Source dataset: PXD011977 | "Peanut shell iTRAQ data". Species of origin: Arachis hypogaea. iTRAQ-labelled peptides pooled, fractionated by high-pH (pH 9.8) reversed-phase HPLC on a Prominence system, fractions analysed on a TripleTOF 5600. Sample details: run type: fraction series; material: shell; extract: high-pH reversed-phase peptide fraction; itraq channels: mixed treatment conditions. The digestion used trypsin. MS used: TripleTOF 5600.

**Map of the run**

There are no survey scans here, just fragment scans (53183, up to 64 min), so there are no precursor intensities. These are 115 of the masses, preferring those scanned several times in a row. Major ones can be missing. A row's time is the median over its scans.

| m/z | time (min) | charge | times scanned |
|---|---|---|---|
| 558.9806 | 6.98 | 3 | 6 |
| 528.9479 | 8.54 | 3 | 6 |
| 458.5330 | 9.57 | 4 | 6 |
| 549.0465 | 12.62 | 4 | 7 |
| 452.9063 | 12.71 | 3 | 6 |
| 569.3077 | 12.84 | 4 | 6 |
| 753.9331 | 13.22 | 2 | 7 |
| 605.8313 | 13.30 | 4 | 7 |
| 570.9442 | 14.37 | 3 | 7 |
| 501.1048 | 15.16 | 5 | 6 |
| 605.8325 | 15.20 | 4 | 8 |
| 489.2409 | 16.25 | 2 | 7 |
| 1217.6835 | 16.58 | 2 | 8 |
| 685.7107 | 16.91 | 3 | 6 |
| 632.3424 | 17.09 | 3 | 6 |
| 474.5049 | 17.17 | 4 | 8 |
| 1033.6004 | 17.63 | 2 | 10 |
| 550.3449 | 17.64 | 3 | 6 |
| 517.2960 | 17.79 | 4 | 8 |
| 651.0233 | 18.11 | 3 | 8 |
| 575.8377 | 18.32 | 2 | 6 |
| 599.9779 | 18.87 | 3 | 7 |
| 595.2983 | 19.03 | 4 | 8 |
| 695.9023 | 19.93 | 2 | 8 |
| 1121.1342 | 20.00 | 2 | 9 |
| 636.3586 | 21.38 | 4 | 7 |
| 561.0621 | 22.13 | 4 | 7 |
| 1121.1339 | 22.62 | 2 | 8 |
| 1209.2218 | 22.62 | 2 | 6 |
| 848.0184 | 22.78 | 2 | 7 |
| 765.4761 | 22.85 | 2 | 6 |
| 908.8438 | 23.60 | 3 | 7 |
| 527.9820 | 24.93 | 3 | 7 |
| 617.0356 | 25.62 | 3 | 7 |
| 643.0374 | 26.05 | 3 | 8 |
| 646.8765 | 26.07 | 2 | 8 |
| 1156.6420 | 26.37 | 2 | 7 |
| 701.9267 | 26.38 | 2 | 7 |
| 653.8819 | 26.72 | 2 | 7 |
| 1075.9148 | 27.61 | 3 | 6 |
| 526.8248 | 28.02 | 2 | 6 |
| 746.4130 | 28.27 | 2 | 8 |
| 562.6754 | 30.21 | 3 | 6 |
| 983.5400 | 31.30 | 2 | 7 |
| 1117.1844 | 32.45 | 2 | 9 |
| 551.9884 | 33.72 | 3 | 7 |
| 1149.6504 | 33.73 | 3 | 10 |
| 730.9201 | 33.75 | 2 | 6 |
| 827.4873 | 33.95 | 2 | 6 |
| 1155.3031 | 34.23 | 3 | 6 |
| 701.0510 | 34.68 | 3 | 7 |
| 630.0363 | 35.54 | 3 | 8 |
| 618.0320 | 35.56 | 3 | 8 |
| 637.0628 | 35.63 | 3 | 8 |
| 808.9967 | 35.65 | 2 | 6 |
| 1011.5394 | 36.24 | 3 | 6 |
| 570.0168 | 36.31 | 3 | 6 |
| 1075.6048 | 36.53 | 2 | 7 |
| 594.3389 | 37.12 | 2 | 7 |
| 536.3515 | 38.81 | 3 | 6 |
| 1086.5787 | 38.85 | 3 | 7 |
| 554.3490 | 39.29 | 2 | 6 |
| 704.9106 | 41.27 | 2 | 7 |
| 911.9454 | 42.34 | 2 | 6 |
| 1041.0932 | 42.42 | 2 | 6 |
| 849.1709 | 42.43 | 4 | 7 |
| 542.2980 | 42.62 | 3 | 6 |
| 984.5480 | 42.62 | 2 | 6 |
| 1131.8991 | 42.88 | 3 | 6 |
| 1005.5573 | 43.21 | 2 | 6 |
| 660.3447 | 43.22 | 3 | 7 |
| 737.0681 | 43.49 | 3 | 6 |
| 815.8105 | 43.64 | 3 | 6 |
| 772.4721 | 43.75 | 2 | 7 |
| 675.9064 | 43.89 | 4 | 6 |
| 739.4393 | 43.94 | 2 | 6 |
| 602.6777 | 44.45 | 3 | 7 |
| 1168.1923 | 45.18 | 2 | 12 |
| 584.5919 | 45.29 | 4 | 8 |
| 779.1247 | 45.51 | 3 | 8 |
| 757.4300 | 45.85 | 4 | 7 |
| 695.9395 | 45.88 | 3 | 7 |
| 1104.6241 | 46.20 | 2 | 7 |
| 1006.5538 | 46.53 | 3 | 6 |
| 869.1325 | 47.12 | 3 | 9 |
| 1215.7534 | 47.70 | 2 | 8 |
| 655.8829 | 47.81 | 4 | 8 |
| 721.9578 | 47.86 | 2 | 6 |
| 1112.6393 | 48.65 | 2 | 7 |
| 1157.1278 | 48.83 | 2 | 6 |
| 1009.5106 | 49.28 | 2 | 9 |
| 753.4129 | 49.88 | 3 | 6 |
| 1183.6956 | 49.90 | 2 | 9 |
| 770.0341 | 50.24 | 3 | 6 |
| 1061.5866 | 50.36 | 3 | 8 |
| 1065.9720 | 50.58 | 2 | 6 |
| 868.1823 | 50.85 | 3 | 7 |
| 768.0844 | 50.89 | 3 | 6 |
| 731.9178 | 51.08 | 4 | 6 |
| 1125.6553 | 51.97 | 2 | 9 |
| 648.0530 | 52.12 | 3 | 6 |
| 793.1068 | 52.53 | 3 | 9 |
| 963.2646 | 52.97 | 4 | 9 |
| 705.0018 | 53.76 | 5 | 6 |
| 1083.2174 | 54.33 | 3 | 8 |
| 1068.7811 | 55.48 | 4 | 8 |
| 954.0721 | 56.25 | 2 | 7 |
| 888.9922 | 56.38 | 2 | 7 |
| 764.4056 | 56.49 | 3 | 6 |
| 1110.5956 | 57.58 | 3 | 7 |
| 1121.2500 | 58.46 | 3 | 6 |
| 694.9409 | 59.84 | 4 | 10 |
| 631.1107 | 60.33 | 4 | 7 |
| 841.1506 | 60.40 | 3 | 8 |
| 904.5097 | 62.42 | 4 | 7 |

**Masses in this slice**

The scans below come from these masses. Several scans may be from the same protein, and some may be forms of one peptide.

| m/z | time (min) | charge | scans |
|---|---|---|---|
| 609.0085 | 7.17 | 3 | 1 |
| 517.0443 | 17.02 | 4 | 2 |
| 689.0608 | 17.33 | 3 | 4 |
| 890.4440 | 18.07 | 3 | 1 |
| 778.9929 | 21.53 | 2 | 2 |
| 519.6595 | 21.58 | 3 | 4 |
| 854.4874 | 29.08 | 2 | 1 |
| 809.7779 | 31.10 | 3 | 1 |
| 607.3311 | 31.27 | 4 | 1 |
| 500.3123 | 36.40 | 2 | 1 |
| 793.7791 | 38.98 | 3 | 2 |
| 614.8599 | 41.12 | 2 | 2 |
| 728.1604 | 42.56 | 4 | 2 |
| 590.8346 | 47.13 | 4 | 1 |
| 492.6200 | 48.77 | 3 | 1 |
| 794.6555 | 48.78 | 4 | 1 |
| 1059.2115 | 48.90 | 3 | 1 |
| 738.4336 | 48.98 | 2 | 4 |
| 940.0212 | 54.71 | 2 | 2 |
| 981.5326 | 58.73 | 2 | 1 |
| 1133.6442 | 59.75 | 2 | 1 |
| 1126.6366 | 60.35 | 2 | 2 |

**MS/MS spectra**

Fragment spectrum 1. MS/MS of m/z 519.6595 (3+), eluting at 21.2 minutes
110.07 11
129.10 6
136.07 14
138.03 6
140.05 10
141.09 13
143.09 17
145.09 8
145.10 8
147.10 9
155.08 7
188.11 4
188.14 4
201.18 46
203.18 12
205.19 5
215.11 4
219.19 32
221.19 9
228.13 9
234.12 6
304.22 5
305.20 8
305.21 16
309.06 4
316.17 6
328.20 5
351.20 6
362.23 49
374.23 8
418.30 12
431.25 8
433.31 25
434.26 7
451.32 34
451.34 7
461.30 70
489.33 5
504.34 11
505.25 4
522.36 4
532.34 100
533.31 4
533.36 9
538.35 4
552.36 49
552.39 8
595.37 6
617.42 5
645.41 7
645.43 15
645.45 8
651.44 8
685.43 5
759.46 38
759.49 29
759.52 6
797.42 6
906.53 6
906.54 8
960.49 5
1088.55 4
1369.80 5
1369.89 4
Putative peptide: (+304.21)-GVAINFVTK(+304.21)
Probability correct: 99%
Peak annotations: y1 +K(+304.21) 451.32, y2 +T 552.36, y3 +V 651.44, b1 +(+304.21)-G 362.23, b2 +V 461.30, b3 +A 532.34, b4 +I 645.43, b5 +N 759.46, b6 +F 906.53, a2 433.31, a3 504.34

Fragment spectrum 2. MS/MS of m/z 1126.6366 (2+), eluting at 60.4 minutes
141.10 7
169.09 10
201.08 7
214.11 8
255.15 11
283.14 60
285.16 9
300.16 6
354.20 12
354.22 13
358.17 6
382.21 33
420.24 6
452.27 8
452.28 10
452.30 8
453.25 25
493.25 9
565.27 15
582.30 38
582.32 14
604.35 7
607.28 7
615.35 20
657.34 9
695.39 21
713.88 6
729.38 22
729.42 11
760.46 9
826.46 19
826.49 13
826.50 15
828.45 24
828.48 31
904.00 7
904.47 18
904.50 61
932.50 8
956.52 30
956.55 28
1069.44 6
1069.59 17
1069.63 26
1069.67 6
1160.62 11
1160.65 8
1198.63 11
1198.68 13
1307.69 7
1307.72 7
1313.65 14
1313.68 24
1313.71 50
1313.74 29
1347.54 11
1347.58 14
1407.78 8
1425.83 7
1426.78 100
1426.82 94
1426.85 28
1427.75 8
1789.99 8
Putative peptide: (+304.21)-FYNVQIEDLPANVAELL
Probability correct: 99%
Peak annotations: y7 729.42, y8 +P 826.46, b1 +(+304.21)-F 452.28, b2 +Y 615.35, b3 +N 729.38, b4 +V 828.45, b5 +Q 956.52, b6 +I 1069.59, b7 +E 1198.63, b8 +D 1313.68, b9 +L 1426.78, int. PAN 283.14, int. ANV 285.16

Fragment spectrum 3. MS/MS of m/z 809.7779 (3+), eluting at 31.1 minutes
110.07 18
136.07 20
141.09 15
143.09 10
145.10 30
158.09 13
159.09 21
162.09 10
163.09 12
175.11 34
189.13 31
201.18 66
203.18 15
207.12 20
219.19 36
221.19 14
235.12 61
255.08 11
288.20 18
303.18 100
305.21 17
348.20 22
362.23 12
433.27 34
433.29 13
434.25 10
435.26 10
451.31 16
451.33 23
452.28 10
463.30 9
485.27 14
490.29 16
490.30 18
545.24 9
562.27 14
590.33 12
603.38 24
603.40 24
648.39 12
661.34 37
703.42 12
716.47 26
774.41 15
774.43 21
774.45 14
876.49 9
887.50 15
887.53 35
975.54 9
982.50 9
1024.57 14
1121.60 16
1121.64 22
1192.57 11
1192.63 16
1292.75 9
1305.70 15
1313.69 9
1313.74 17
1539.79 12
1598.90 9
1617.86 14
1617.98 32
Putative peptide: (+304.21)-QGLLC(+57.02)GSDGLPHLIVSGDQR via the M+1 peak
Probability correct: 99%
Peak annotations: y2 +QR 303.18, y5 +SGD 562.27, y6 +V 661.34, y7 +I 774.41, y8 +L 887.50, y9 +H 1024.57, y10 +P 1121.60, b1 +(+304.21)-Q 433.27, b2 +G 490.29, b3 +L 603.38, b4 +L 716.47, b5 +C(+57.02) 876.49, b9 1192.57, b10 +L 1305.70, b12 +PH 1539.79, y5-NH3 545.24, int. LPH 348.20, int. HLIV 463.30, cleaved tag 305.21

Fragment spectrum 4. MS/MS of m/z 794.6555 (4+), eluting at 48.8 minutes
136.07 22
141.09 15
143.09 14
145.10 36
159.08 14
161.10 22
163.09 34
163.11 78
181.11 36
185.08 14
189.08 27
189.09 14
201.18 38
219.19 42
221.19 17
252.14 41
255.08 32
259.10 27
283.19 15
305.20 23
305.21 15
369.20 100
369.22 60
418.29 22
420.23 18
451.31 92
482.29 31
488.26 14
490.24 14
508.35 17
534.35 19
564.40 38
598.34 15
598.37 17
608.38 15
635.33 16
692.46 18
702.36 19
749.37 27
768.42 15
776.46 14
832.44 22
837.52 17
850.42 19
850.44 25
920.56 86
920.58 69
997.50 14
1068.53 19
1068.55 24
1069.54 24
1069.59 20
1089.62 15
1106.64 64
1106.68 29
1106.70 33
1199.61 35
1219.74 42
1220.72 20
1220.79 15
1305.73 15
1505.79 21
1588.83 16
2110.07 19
Putative peptide: (+304.21)-DSQNTFAMLTTFNEVDMTNLM(+15.99)K(+304.21)
Probability correct: 80%
Peak annotations: y1 +K(+304.21) 451.31, y2 +M(+15.99) 598.34, b1 +(+304.21)-D 420.23, b3 +SQ 635.33, b4 +N 749.37, b5 +T 850.42, b6 +F 997.50, b7 +A 1068.53, y2-CH4SO 534.35, b7 13C 1069.54

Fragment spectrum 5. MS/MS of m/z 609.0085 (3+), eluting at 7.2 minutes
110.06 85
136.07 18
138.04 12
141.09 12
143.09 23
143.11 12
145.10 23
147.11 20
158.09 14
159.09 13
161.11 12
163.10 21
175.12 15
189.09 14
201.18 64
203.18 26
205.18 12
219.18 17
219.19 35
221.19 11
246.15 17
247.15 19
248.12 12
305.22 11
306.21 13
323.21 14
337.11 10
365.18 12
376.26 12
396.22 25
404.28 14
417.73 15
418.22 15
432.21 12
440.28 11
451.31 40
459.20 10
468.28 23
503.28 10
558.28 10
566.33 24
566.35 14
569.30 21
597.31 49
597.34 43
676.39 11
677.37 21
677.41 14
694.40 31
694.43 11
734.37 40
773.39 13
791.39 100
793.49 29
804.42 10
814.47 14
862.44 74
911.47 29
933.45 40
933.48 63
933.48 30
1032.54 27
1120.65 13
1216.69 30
Putative peptide: (+304.21)-YEHGAAVVQDK(+304.21)
Probability correct: 99%
Peak annotations: y1 +K(+304.21) 451.31, y2 +D 566.35, y3 +Q 694.40, y4 +V 793.49, b1 +(+304.21)-Y 468.28, b2 +E 597.31, b3 +H 734.37, b4 +G 791.39, b5 +A 862.44, b6 +A 933.48, b7 +V 1032.54, y3-H2O 676.39, y3-NH3 677.37, b4-H2O 773.39, a1 440.28

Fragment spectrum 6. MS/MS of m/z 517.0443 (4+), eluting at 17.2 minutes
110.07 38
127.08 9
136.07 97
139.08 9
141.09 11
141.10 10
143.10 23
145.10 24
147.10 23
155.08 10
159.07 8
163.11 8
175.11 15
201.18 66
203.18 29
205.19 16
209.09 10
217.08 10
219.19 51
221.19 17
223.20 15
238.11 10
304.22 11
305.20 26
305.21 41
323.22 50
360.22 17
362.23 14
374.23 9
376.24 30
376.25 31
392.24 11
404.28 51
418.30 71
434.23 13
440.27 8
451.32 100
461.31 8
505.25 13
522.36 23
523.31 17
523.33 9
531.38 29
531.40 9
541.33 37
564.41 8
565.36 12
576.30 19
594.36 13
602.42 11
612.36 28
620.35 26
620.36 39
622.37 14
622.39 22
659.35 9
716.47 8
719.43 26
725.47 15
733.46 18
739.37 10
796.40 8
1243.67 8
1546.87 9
Putative peptide: (+304.21)-LLANEGDTVEPGNK(+304.21)
Probability correct: 99%
Peak annotations: y1 +K(+304.21) 451.32, y2 +N 565.36, y3 +G 622.39, y4 +P 719.43, y4²⁺ 360.22, b1 +(+304.21)-L 418.30, b2 +L 531.38, b3 +A 602.42, b4 +N 716.47

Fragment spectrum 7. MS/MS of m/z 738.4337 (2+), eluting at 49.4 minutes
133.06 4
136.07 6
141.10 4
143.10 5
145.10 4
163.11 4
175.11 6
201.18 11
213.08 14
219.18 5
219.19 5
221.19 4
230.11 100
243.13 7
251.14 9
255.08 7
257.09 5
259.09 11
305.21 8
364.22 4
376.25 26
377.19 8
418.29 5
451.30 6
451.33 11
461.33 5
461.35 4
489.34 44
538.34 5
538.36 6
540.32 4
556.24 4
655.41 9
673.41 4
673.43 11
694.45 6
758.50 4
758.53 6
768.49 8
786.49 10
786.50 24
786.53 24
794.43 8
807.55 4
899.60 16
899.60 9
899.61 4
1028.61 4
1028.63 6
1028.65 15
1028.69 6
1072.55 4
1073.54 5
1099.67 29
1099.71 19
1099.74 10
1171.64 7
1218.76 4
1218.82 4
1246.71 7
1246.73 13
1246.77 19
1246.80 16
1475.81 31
Putative peptide: (+304.21)-ALPSIIEAFPN
Probability correct: 99%
Peak annotations: y2 +PN 230.11, b1 +(+304.21)-A 376.25, b2 +L 489.34, b4 +PS 673.41, b5 +I 786.50, b6 +I 899.60, b7 +E 1028.63, b8 +A 1099.67, b9 +F 1246.73, b4-H2O 655.41, b5-H2O 768.49, cleaved tag 305.21

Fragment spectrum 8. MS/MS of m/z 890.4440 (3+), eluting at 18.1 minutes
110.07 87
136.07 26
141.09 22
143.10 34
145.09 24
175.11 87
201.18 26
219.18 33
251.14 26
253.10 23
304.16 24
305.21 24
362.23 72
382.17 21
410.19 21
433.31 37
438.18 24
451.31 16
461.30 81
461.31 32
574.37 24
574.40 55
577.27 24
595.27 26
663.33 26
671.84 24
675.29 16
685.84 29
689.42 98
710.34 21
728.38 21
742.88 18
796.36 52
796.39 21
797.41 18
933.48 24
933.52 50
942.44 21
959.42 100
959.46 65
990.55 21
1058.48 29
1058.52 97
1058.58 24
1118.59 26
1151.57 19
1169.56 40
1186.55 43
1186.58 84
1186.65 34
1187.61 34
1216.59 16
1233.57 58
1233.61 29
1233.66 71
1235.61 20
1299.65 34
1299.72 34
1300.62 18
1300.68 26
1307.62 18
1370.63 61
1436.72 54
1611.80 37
Putative peptide: (+304.21)-GVIDEDGQDHLQVYSNQYER
Probability correct: 99%
Peak annotations: y2 +ER 304.16, y4 +QY 595.27, y6 +SN 796.36, y7 +Y 959.42, y8 +V 1058.48, y9 +Q 1186.55, y10 +L 1299.65, b1 +(+304.21)-G 362.23, b2 +V 461.30, b3 +I 574.40, b4 +D 689.42, b6 +ED 933.48, b9 +GQD 1233.57, b10 +H 1370.63, b12 +LQ 1611.80, y4-H2O 577.27, y11-NH3²⁺ 710.34, a2 433.31, imm Y 136.07

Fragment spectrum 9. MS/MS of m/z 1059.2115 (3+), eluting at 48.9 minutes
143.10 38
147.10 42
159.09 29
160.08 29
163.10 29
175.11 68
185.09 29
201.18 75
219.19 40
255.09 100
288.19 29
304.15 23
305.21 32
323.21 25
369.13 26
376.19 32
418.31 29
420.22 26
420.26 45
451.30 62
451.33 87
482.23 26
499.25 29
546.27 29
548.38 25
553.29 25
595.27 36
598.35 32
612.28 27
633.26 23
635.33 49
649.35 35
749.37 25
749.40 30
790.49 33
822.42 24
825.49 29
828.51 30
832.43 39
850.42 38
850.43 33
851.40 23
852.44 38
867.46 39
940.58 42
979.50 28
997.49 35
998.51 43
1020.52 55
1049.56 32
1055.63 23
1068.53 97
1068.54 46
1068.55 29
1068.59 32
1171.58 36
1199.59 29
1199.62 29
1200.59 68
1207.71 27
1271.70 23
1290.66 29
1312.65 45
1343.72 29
Putative peptide: (+304.21)-DSQNTFAMLTTFNEVDMTNLM(+15.99)K(+304.21)
Probability correct: 90%
Peak annotations: y2 +M(+15.99)K(+304.21) 598.35, y4 +NL 825.49, b3 +(+304.21)-DSQ 635.33, b4 +N 749.37, b5 +T 850.42, b6 +F 997.49, b7 +A 1068.53, b8 +M 1199.59, b9 +L 1312.65, y11-H2O²⁺ 822.42, b5-H2O 832.43, a8 1171.58, cleaved tag 305.21

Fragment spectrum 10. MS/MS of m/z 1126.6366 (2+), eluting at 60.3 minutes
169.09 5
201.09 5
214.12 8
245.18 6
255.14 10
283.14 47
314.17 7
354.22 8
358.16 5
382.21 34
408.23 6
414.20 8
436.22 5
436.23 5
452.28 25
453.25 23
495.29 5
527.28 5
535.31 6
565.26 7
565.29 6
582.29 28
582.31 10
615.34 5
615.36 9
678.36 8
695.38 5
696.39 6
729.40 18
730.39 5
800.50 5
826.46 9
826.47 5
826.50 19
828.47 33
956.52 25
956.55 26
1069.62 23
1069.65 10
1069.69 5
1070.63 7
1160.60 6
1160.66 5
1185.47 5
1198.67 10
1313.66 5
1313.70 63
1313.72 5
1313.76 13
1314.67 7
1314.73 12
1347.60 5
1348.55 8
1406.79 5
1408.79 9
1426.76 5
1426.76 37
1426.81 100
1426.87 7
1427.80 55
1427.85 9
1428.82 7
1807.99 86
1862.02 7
Same precursor as scan 2 and at about the same time. Recurring here: that scan's b1, b2, b5, b8, b9 and y8.
Putative peptide: (+304.21)-FYNVQIEDLPANVAELL
Probability correct: 90%
Peak annotations: y2 +LL 245.18, y8 826.47, b1 +(+304.21)-F 452.28, b2 +Y 615.34, b3 +N 729.40, b5 +VQ 956.52, b6 +I 1069.62, b8 +ED 1313.66, b9 +L 1426.76

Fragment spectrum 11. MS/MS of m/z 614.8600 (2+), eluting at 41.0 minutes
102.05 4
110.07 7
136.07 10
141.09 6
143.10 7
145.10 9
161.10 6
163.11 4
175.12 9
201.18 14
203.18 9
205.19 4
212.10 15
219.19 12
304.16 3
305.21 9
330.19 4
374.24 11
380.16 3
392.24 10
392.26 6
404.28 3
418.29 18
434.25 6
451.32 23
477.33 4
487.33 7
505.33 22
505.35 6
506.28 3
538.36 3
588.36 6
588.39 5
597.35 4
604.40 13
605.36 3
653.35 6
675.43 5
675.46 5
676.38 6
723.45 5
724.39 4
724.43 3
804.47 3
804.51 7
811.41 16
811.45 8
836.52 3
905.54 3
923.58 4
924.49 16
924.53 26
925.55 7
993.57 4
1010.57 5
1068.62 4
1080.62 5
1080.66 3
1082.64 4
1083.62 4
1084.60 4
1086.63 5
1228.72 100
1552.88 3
Putative peptide: (+304.21)-ISAFLSMR
Probability correct: 99%
Peak annotations: y1 +R 175.12, y4 +LSM 506.28, y5 +F 653.35, y6 +A 724.39, y7 +S 811.41, b1 +(+304.21)-I 418.29, b2 +S 505.33, b5 +AFL 836.52, b2-H2O 487.33, b6-H2O 905.54, a2 477.33, cleaved tag 305.21

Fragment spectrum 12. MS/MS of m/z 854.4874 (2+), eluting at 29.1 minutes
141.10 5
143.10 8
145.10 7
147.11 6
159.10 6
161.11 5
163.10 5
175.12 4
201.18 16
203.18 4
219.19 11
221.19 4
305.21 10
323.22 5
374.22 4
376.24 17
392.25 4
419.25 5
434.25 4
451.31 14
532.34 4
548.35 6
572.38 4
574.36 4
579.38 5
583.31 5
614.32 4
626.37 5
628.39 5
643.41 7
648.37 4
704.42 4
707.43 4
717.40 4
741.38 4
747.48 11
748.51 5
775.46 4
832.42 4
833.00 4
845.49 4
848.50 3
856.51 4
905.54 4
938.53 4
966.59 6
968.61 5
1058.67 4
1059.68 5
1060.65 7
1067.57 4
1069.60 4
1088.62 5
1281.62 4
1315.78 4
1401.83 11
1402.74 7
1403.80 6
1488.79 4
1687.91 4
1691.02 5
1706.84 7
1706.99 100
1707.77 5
Putative peptide: (+304.21)-SFSDLNLGPIPSR via the M+1 peak
Probability correct: 50%
Peak annotations: y6 626.37, y9 +LNL 966.59, b1 +(+304.21)-S 392.25, b4 +FSD 741.38, precursor-NH3²⁺ 845.49

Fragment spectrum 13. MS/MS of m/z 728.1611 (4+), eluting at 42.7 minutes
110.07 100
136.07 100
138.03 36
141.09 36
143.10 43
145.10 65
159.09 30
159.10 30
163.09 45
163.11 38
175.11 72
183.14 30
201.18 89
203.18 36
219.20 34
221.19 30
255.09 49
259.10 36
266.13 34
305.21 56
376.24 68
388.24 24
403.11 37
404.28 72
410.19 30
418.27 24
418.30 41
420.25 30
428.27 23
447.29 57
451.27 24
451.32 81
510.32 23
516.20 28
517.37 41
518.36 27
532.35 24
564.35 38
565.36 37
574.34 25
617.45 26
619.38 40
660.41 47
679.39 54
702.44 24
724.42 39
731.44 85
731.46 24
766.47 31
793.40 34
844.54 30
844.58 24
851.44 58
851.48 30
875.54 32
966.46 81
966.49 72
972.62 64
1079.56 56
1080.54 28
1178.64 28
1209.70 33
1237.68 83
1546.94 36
Putative peptide: (+304.21)-AAVNALQHQPIVNAVIDGDDIIYR
Probability correct: 90%
Peak annotations: y3 +IYR 451.27, y4 +I 564.35, y5 +D 679.39, y8 +DGD 966.46, b1 +(+304.21)-A 376.24, b2 +A 447.29, b4 +VN 660.41, b5 +A 731.44, b9 1237.68, b11²⁺ +PI 724.42, a3 518.36, a9 1209.70, int. DGDD 403.11

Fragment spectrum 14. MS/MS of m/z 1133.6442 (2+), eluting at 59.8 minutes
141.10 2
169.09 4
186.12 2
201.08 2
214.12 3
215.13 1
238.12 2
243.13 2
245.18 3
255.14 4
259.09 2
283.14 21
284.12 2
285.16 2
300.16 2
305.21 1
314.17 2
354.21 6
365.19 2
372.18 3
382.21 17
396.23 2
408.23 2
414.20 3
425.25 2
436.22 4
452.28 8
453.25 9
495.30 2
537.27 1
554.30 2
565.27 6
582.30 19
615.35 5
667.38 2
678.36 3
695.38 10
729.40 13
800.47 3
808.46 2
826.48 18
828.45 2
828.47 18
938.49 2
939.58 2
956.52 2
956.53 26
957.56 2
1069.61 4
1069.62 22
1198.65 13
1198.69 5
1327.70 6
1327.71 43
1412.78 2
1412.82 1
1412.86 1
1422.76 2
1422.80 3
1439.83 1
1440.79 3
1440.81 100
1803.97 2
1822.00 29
Putative peptide: (+304.21)-FYNVQIEELPANVAELL
Probability correct: 99%
Peak annotations: y2 +LL 245.18, y8 826.48, b1 +(+304.21)-F 452.28, b2 +Y 615.35, b3 +N 729.40, b4 +V 828.45, b5 +Q 956.52, b6 +I 1069.61, b7 +E 1198.65, b8 +E 1327.70, b9 +L 1440.79, b13 1822.00, y8-H2O 808.46, b5-H2O 938.49, b9-H2O 1422.76, b13-H2O 1803.97, a4 800.47, a9 1412.78, int. ANV 285.16, int. VAE 300.16, int. AEL 314.17, int. IEE 372.18, int. PANV 382.21, int. LPAN 396.23, int. NVAE 414.20, int. PANVA 453.25, int. PANVAE 582.30

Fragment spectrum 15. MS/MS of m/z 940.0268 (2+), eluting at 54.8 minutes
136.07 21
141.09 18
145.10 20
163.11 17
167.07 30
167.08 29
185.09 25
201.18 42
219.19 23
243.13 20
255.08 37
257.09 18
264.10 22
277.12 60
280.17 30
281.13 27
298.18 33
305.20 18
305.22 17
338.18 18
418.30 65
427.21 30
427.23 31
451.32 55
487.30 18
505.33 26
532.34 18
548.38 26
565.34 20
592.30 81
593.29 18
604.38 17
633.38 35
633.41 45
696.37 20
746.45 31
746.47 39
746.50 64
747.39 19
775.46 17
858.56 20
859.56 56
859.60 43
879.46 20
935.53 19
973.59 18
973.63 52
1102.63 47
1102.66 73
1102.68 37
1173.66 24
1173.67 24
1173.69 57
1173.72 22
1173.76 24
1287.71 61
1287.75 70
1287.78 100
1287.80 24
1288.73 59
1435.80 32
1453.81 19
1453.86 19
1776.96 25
Putative peptide: (+304.21)-LSQILNEANPSIEF
Probability correct: 99%
Peak annotations: y5 592.30, b1 +(+304.21)-L 418.30, b2 +S 505.33, b3 +Q 633.38, b4 +I 746.47, b5 +L 859.56, b6 +N 973.59, b7 +E 1102.63, b8 +A 1173.67, b9 +N 1287.71, y2-H2O 277.12, b11-H2O 1453.81

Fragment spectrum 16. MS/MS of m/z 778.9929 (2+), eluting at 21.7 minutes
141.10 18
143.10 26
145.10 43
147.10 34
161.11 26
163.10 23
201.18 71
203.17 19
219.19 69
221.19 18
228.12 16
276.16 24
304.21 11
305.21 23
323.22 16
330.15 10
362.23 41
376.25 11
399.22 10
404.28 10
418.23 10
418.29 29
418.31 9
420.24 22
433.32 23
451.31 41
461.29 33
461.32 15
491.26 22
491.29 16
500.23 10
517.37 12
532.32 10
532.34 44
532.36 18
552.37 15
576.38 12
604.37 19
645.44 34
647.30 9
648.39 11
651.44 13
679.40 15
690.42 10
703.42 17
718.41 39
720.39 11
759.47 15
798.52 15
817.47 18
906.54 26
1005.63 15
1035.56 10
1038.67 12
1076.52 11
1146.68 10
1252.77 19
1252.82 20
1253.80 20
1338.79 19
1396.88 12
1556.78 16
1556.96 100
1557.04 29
The same neutral mass as scan 1, in a different charge state. The peaks in common include that scan's b1, b3, b4, b5, b6, y1, y2 and y3.
Putative peptide: (+304.21)-GVAINFVTK(+304.21)
Probability correct: 99%
Peak annotations: y1 +K(+304.21) 451.31, y2 +T 552.37, y3 +V 651.44, y4 +F 798.52, b1 +(+304.21)-G 362.23, b3 +VA 532.34, b4 +I 645.44, b5 +N 759.47, b6 +F 906.54, a2 433.32, precursor 1556.96

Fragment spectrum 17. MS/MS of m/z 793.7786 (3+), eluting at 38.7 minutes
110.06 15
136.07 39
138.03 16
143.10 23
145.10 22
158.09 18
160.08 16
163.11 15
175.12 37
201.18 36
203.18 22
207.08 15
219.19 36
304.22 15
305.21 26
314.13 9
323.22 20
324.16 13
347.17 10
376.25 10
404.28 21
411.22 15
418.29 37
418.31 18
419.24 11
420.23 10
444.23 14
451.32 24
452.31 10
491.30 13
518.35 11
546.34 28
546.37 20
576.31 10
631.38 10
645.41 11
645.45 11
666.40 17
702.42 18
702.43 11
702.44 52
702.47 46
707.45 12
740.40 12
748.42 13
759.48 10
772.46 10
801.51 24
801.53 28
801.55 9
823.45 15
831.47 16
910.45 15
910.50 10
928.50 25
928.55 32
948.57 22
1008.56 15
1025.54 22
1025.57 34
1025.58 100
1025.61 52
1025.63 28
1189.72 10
Putative peptide: (+304.21)-IQVGVFSATM(+15.99)PPEALEITR
Probability correct: 90%
Peak annotations: y5 631.38, y6 +A 702.42, y8 +PE 928.50, y9 +P 1025.57, b1 +(+304.21)-I 418.29, b4 +QVG 702.44, b5 +V 801.51, b6 +F 948.57, y8-H2O 910.50, a2 518.35

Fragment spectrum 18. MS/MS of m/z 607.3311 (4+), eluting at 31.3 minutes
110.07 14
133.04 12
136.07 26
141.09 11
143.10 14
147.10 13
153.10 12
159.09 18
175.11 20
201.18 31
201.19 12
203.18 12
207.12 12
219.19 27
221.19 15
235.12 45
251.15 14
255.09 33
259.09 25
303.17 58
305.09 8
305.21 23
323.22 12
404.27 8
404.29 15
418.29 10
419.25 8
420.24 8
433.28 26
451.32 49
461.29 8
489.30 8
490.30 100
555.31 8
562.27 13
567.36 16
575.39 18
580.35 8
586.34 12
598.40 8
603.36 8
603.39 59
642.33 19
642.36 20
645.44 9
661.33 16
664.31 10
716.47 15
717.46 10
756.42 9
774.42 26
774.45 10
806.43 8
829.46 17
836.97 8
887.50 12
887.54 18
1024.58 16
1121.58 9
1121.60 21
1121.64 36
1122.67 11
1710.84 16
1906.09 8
Putative peptide: (+304.21)-QGLLC(+57.02)GSDGLPHLIVSGDQR
Probability correct: 90%
Peak annotations: y2 +QR 303.17, y5 +SGD 562.27, y6 +V 661.33, y7 +I 774.42, y8 +L 887.50, y9 +H 1024.58, y10 +P 1121.60, y16 1710.84, b1 +(+304.21)-Q 433.28, b2 +G 490.30, b3 +L 603.39, b4 +L 716.47, b3-NH3 586.34, a3 575.39, int. LPHL 461.29

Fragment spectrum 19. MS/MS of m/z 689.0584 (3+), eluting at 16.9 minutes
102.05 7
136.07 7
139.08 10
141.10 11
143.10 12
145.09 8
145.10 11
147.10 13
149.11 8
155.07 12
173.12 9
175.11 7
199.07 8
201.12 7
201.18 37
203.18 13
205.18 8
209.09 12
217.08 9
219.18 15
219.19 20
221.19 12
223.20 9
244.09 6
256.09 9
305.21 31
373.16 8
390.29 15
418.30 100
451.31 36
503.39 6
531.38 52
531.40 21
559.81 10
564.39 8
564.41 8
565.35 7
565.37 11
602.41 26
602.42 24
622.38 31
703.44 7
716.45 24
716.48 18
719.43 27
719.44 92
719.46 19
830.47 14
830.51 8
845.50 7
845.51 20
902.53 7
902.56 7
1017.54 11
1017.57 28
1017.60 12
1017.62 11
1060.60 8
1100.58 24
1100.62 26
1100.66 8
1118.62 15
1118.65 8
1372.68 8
The same neutral mass as scan 6, at another charge and at about the same time. Shared peaks include that scan's b1, b2, b3, b4, y1, y2, y3 and y4.
Putative peptide: (+304.21)-LLANEGDTVEPGNK(+304.21)
Probability correct: 99%
Peak annotations: y1 +K(+304.21) 451.31, y2 +N 565.37, y3 +G 622.38, y4 +P 719.44, b1 +(+304.21)-L 418.30, b2 +L 531.38, b3 +A 602.42, b4 +N 716.45, b5 +E 845.50, b6 +G 902.53, b7 +D 1017.54, b8 +T 1118.62, y5-H2O 830.47, b8-H2O 1100.58, a2 503.39

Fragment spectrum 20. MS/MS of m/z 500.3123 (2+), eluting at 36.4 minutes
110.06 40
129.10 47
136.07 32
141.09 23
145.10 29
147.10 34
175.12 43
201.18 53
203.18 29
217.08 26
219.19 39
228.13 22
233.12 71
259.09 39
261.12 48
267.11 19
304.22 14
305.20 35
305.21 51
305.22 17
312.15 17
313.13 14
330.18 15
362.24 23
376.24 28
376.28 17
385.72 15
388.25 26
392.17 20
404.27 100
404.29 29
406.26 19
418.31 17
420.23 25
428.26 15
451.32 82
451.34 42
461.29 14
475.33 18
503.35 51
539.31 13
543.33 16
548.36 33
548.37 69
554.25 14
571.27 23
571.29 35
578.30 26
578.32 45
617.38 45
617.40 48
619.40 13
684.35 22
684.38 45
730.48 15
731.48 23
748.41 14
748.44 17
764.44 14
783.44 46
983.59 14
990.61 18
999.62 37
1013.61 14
Putative peptide: unknown

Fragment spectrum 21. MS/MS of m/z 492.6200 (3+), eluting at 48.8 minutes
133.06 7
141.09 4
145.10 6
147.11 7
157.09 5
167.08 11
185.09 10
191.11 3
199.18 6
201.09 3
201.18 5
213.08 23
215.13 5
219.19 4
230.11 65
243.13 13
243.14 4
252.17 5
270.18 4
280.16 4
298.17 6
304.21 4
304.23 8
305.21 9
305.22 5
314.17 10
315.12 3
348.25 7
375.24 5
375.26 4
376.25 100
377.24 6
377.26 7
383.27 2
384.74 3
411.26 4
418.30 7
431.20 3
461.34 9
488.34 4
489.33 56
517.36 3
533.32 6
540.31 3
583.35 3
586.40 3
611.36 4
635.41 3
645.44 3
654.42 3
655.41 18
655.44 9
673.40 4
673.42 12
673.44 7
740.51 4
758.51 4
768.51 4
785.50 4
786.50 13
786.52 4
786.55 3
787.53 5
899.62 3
The same neutral mass as scan 7, in a different charge state. Recurring here: that scan's b1, b2, b4, b5 and y2.
Putative peptide: (+304.21)-ALPSIIEAFPN
Probability correct: 95%
Peak annotations: y2 +PN 230.11, b1 +(+304.21)-A 376.25, b2 +L 489.33, b4 +PS 673.42, b5 +I 786.50, y2-NH3 213.08, y4-NH3 431.20, b4-H2O 655.41, a1 348.25, a2 461.34, int. EA 201.09, int. LPS-H2O 280.16, int. LPS 298.17, int. IEA 314.17, int. LPSI 411.26

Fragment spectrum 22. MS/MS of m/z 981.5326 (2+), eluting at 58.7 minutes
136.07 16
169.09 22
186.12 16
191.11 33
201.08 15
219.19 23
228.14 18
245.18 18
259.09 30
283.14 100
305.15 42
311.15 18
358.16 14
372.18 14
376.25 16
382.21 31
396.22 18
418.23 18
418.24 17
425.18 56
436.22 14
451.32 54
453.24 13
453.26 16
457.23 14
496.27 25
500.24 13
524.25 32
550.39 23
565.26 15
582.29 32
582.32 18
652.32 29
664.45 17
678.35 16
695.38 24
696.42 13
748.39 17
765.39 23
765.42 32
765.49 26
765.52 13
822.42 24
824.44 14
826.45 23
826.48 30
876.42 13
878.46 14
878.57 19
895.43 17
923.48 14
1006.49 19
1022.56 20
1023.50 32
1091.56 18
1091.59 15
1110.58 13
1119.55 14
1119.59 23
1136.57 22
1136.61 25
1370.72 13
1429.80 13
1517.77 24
Relative to scan 14, the neutral mass is about 304.22 Da lighter. The peaks in common include that scan's y2 and y8. Moved by the same mass: scan 14's b3 to 425.18, b6 to 765.39, b8 to 1023.50, b9 to 1136.57, b13 to 1517.77.
Putative peptide: FYNVQIEELPANVAELL
Probability correct: 99%
Peak annotations: y2 +LL 245.18, y8 826.48, b3 +FYN 425.18, b4 +V 524.25, b5 +Q 652.32, b6 +I 765.39, b8 +EE 1023.50, b9 +L 1136.57, b13 1517.77, b7-H2O 876.42, b9-NH3 1119.55, a2 283.14, int. IEE 372.18, int. PANVAE 582.29

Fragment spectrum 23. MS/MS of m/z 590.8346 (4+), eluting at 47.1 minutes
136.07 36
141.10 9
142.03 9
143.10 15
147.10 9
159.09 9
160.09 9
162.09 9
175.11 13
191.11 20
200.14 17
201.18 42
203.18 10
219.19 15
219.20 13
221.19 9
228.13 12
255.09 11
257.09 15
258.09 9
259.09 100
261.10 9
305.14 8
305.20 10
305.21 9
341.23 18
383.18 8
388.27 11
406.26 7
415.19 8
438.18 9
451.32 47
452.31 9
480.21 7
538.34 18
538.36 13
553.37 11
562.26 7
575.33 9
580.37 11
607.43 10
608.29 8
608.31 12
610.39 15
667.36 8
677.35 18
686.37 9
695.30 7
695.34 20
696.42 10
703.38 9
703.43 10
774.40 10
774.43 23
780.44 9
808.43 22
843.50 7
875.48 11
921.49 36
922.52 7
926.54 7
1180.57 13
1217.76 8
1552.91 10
Putative peptide: (+304.21)-MGDSLFGEGLTLLDK(+304.21)R
Probability correct: 90%
Peak annotations: y2 +K(+304.21)R 607.43, y8²⁺ 610.39, y10²⁺ +GE 703.43, y11 +F 1552.91, b3 +(+304.21)-MGD 608.31, b4 +S 695.34, b5 +L 808.43, b9-H2O 1180.57, cleaved tag 305.21

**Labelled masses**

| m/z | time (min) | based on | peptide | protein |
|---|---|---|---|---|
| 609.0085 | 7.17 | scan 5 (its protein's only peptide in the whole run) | (+304.21)-YEHGAAVVQDK(+304.21) | ACB domain-containing protein (A0A445BKI9) (rests on one peptide) |
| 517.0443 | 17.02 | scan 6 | (+304.21)-LLANEGDTVEPGNK(+304.21) | dihydrolipoyllysine-residue succinyltransferase (A0A445C3D4) |
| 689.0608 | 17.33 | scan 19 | (+304.21)-LLANEGDTVEPGNK(+304.21) | dihydrolipoyllysine-residue succinyltransferase (A0A445C3D4) |
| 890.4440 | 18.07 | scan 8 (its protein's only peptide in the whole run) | (+304.21)-GVIDEDGQDHLQVYSNQYER | Ribosomal protein S11 (A0A444YHH3) (rests on one peptide) |
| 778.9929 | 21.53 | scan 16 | (+304.21)-GVAINFVTK(+304.21) | RNA helicase (A0A445CFQ1) |
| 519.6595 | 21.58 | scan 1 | (+304.21)-GVAINFVTK(+304.21) | RNA helicase (A0A445CFQ1) |
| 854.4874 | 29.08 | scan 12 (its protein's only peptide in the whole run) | (+304.21)-SFSDLNLGPIPSR via the M+1 peak (uncertain) | Subtilisin-like protease SBT1.6 (A0A445E371), if the peptide is right (rests on one peptide) |
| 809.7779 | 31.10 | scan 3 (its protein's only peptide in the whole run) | (+304.21)-QGLLC(+57.02)GSDGLPHLIVSGDQR via the M+1 peak | Photosystem I reaction center subunit III (A0A444ZDN0) (rests on one peptide) |
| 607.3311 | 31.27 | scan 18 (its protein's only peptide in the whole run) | (+304.21)-QGLLC(+57.02)GSDGLPHLIVSGDQR | Photosystem I reaction center subunit III (A0A444ZDN0) (rests on one peptide) |
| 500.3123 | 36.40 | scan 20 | unassigned | - |
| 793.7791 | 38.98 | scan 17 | (+304.21)-IQVGVFSATM(+15.99)PPEALEITR | RNA helicase (A0A445CFQ1) |
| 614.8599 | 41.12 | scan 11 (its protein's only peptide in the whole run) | (+304.21)-ISAFLSMR | CBS domain-containing protein (A0A445ELY7) (rests on one peptide) |
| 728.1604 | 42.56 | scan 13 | (+304.21)-AAVNALQHQPIVNAVIDGDDIIYR | dihydrolipoyllysine-residue succinyltransferase (A0A445C3D4) |
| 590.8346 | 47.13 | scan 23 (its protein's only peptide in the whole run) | (+304.21)-MGDSLFGEGLTLLDK(+304.21)R | non-specific serine/threonine protein kinase (A0A444YXC0) (rests on one peptide) |
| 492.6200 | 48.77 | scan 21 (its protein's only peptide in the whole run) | (+304.21)-ALPSIIEAFPN | O-methyltransferase domain-containing protein (A0A444Y6D7) (rests on one peptide) |
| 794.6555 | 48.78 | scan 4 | (+304.21)-DSQNTFAMLTTFNEVDMTNLM(+15.99)K(+304.21) (uncertain) | dihydrolipoyllysine-residue succinyltransferase (A0A445C3D4), if the peptide is right |
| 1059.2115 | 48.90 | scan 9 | (+304.21)-DSQNTFAMLTTFNEVDMTNLM(+15.99)K(+304.21) | dihydrolipoyllysine-residue succinyltransferase (A0A445C3D4) |
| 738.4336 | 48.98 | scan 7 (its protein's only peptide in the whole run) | (+304.21)-ALPSIIEAFPN | O-methyltransferase domain-containing protein (A0A444Y6D7) (rests on one peptide) |
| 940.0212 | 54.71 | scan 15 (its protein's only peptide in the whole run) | (+304.21)-LSQILNEANPSIEF | CHI-II (rests on one peptide) |
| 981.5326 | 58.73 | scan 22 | FYNVQIEELPANVAELL | RNA helicase (A0A445CFQ1) |
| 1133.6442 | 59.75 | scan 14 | (+304.21)-FYNVQIEELPANVAELL | RNA helicase (A0A445CFQ1) |
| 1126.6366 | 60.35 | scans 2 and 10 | (+304.21)-FYNVQIEDLPANVAELL | a variant or close relative of RNA helicase (A0A445CFQ1) |

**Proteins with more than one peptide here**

- Scans 1, 2, 10, 14, 16, 17 and 22: 4 peptides of RNA helicase (Ahy_A07g036260, A0A445CFQ1) or of its close relatives.
- Scans 6, 9, 13 and 19: 3 peptides of dihydrolipoyllysine-residue succinyltransferase (Ahy_A07g031272, A0A445C3D4). These scans cover residues 152-165, 260-281 and 307-330 of its 471 residues. Scan 4 may belong here too.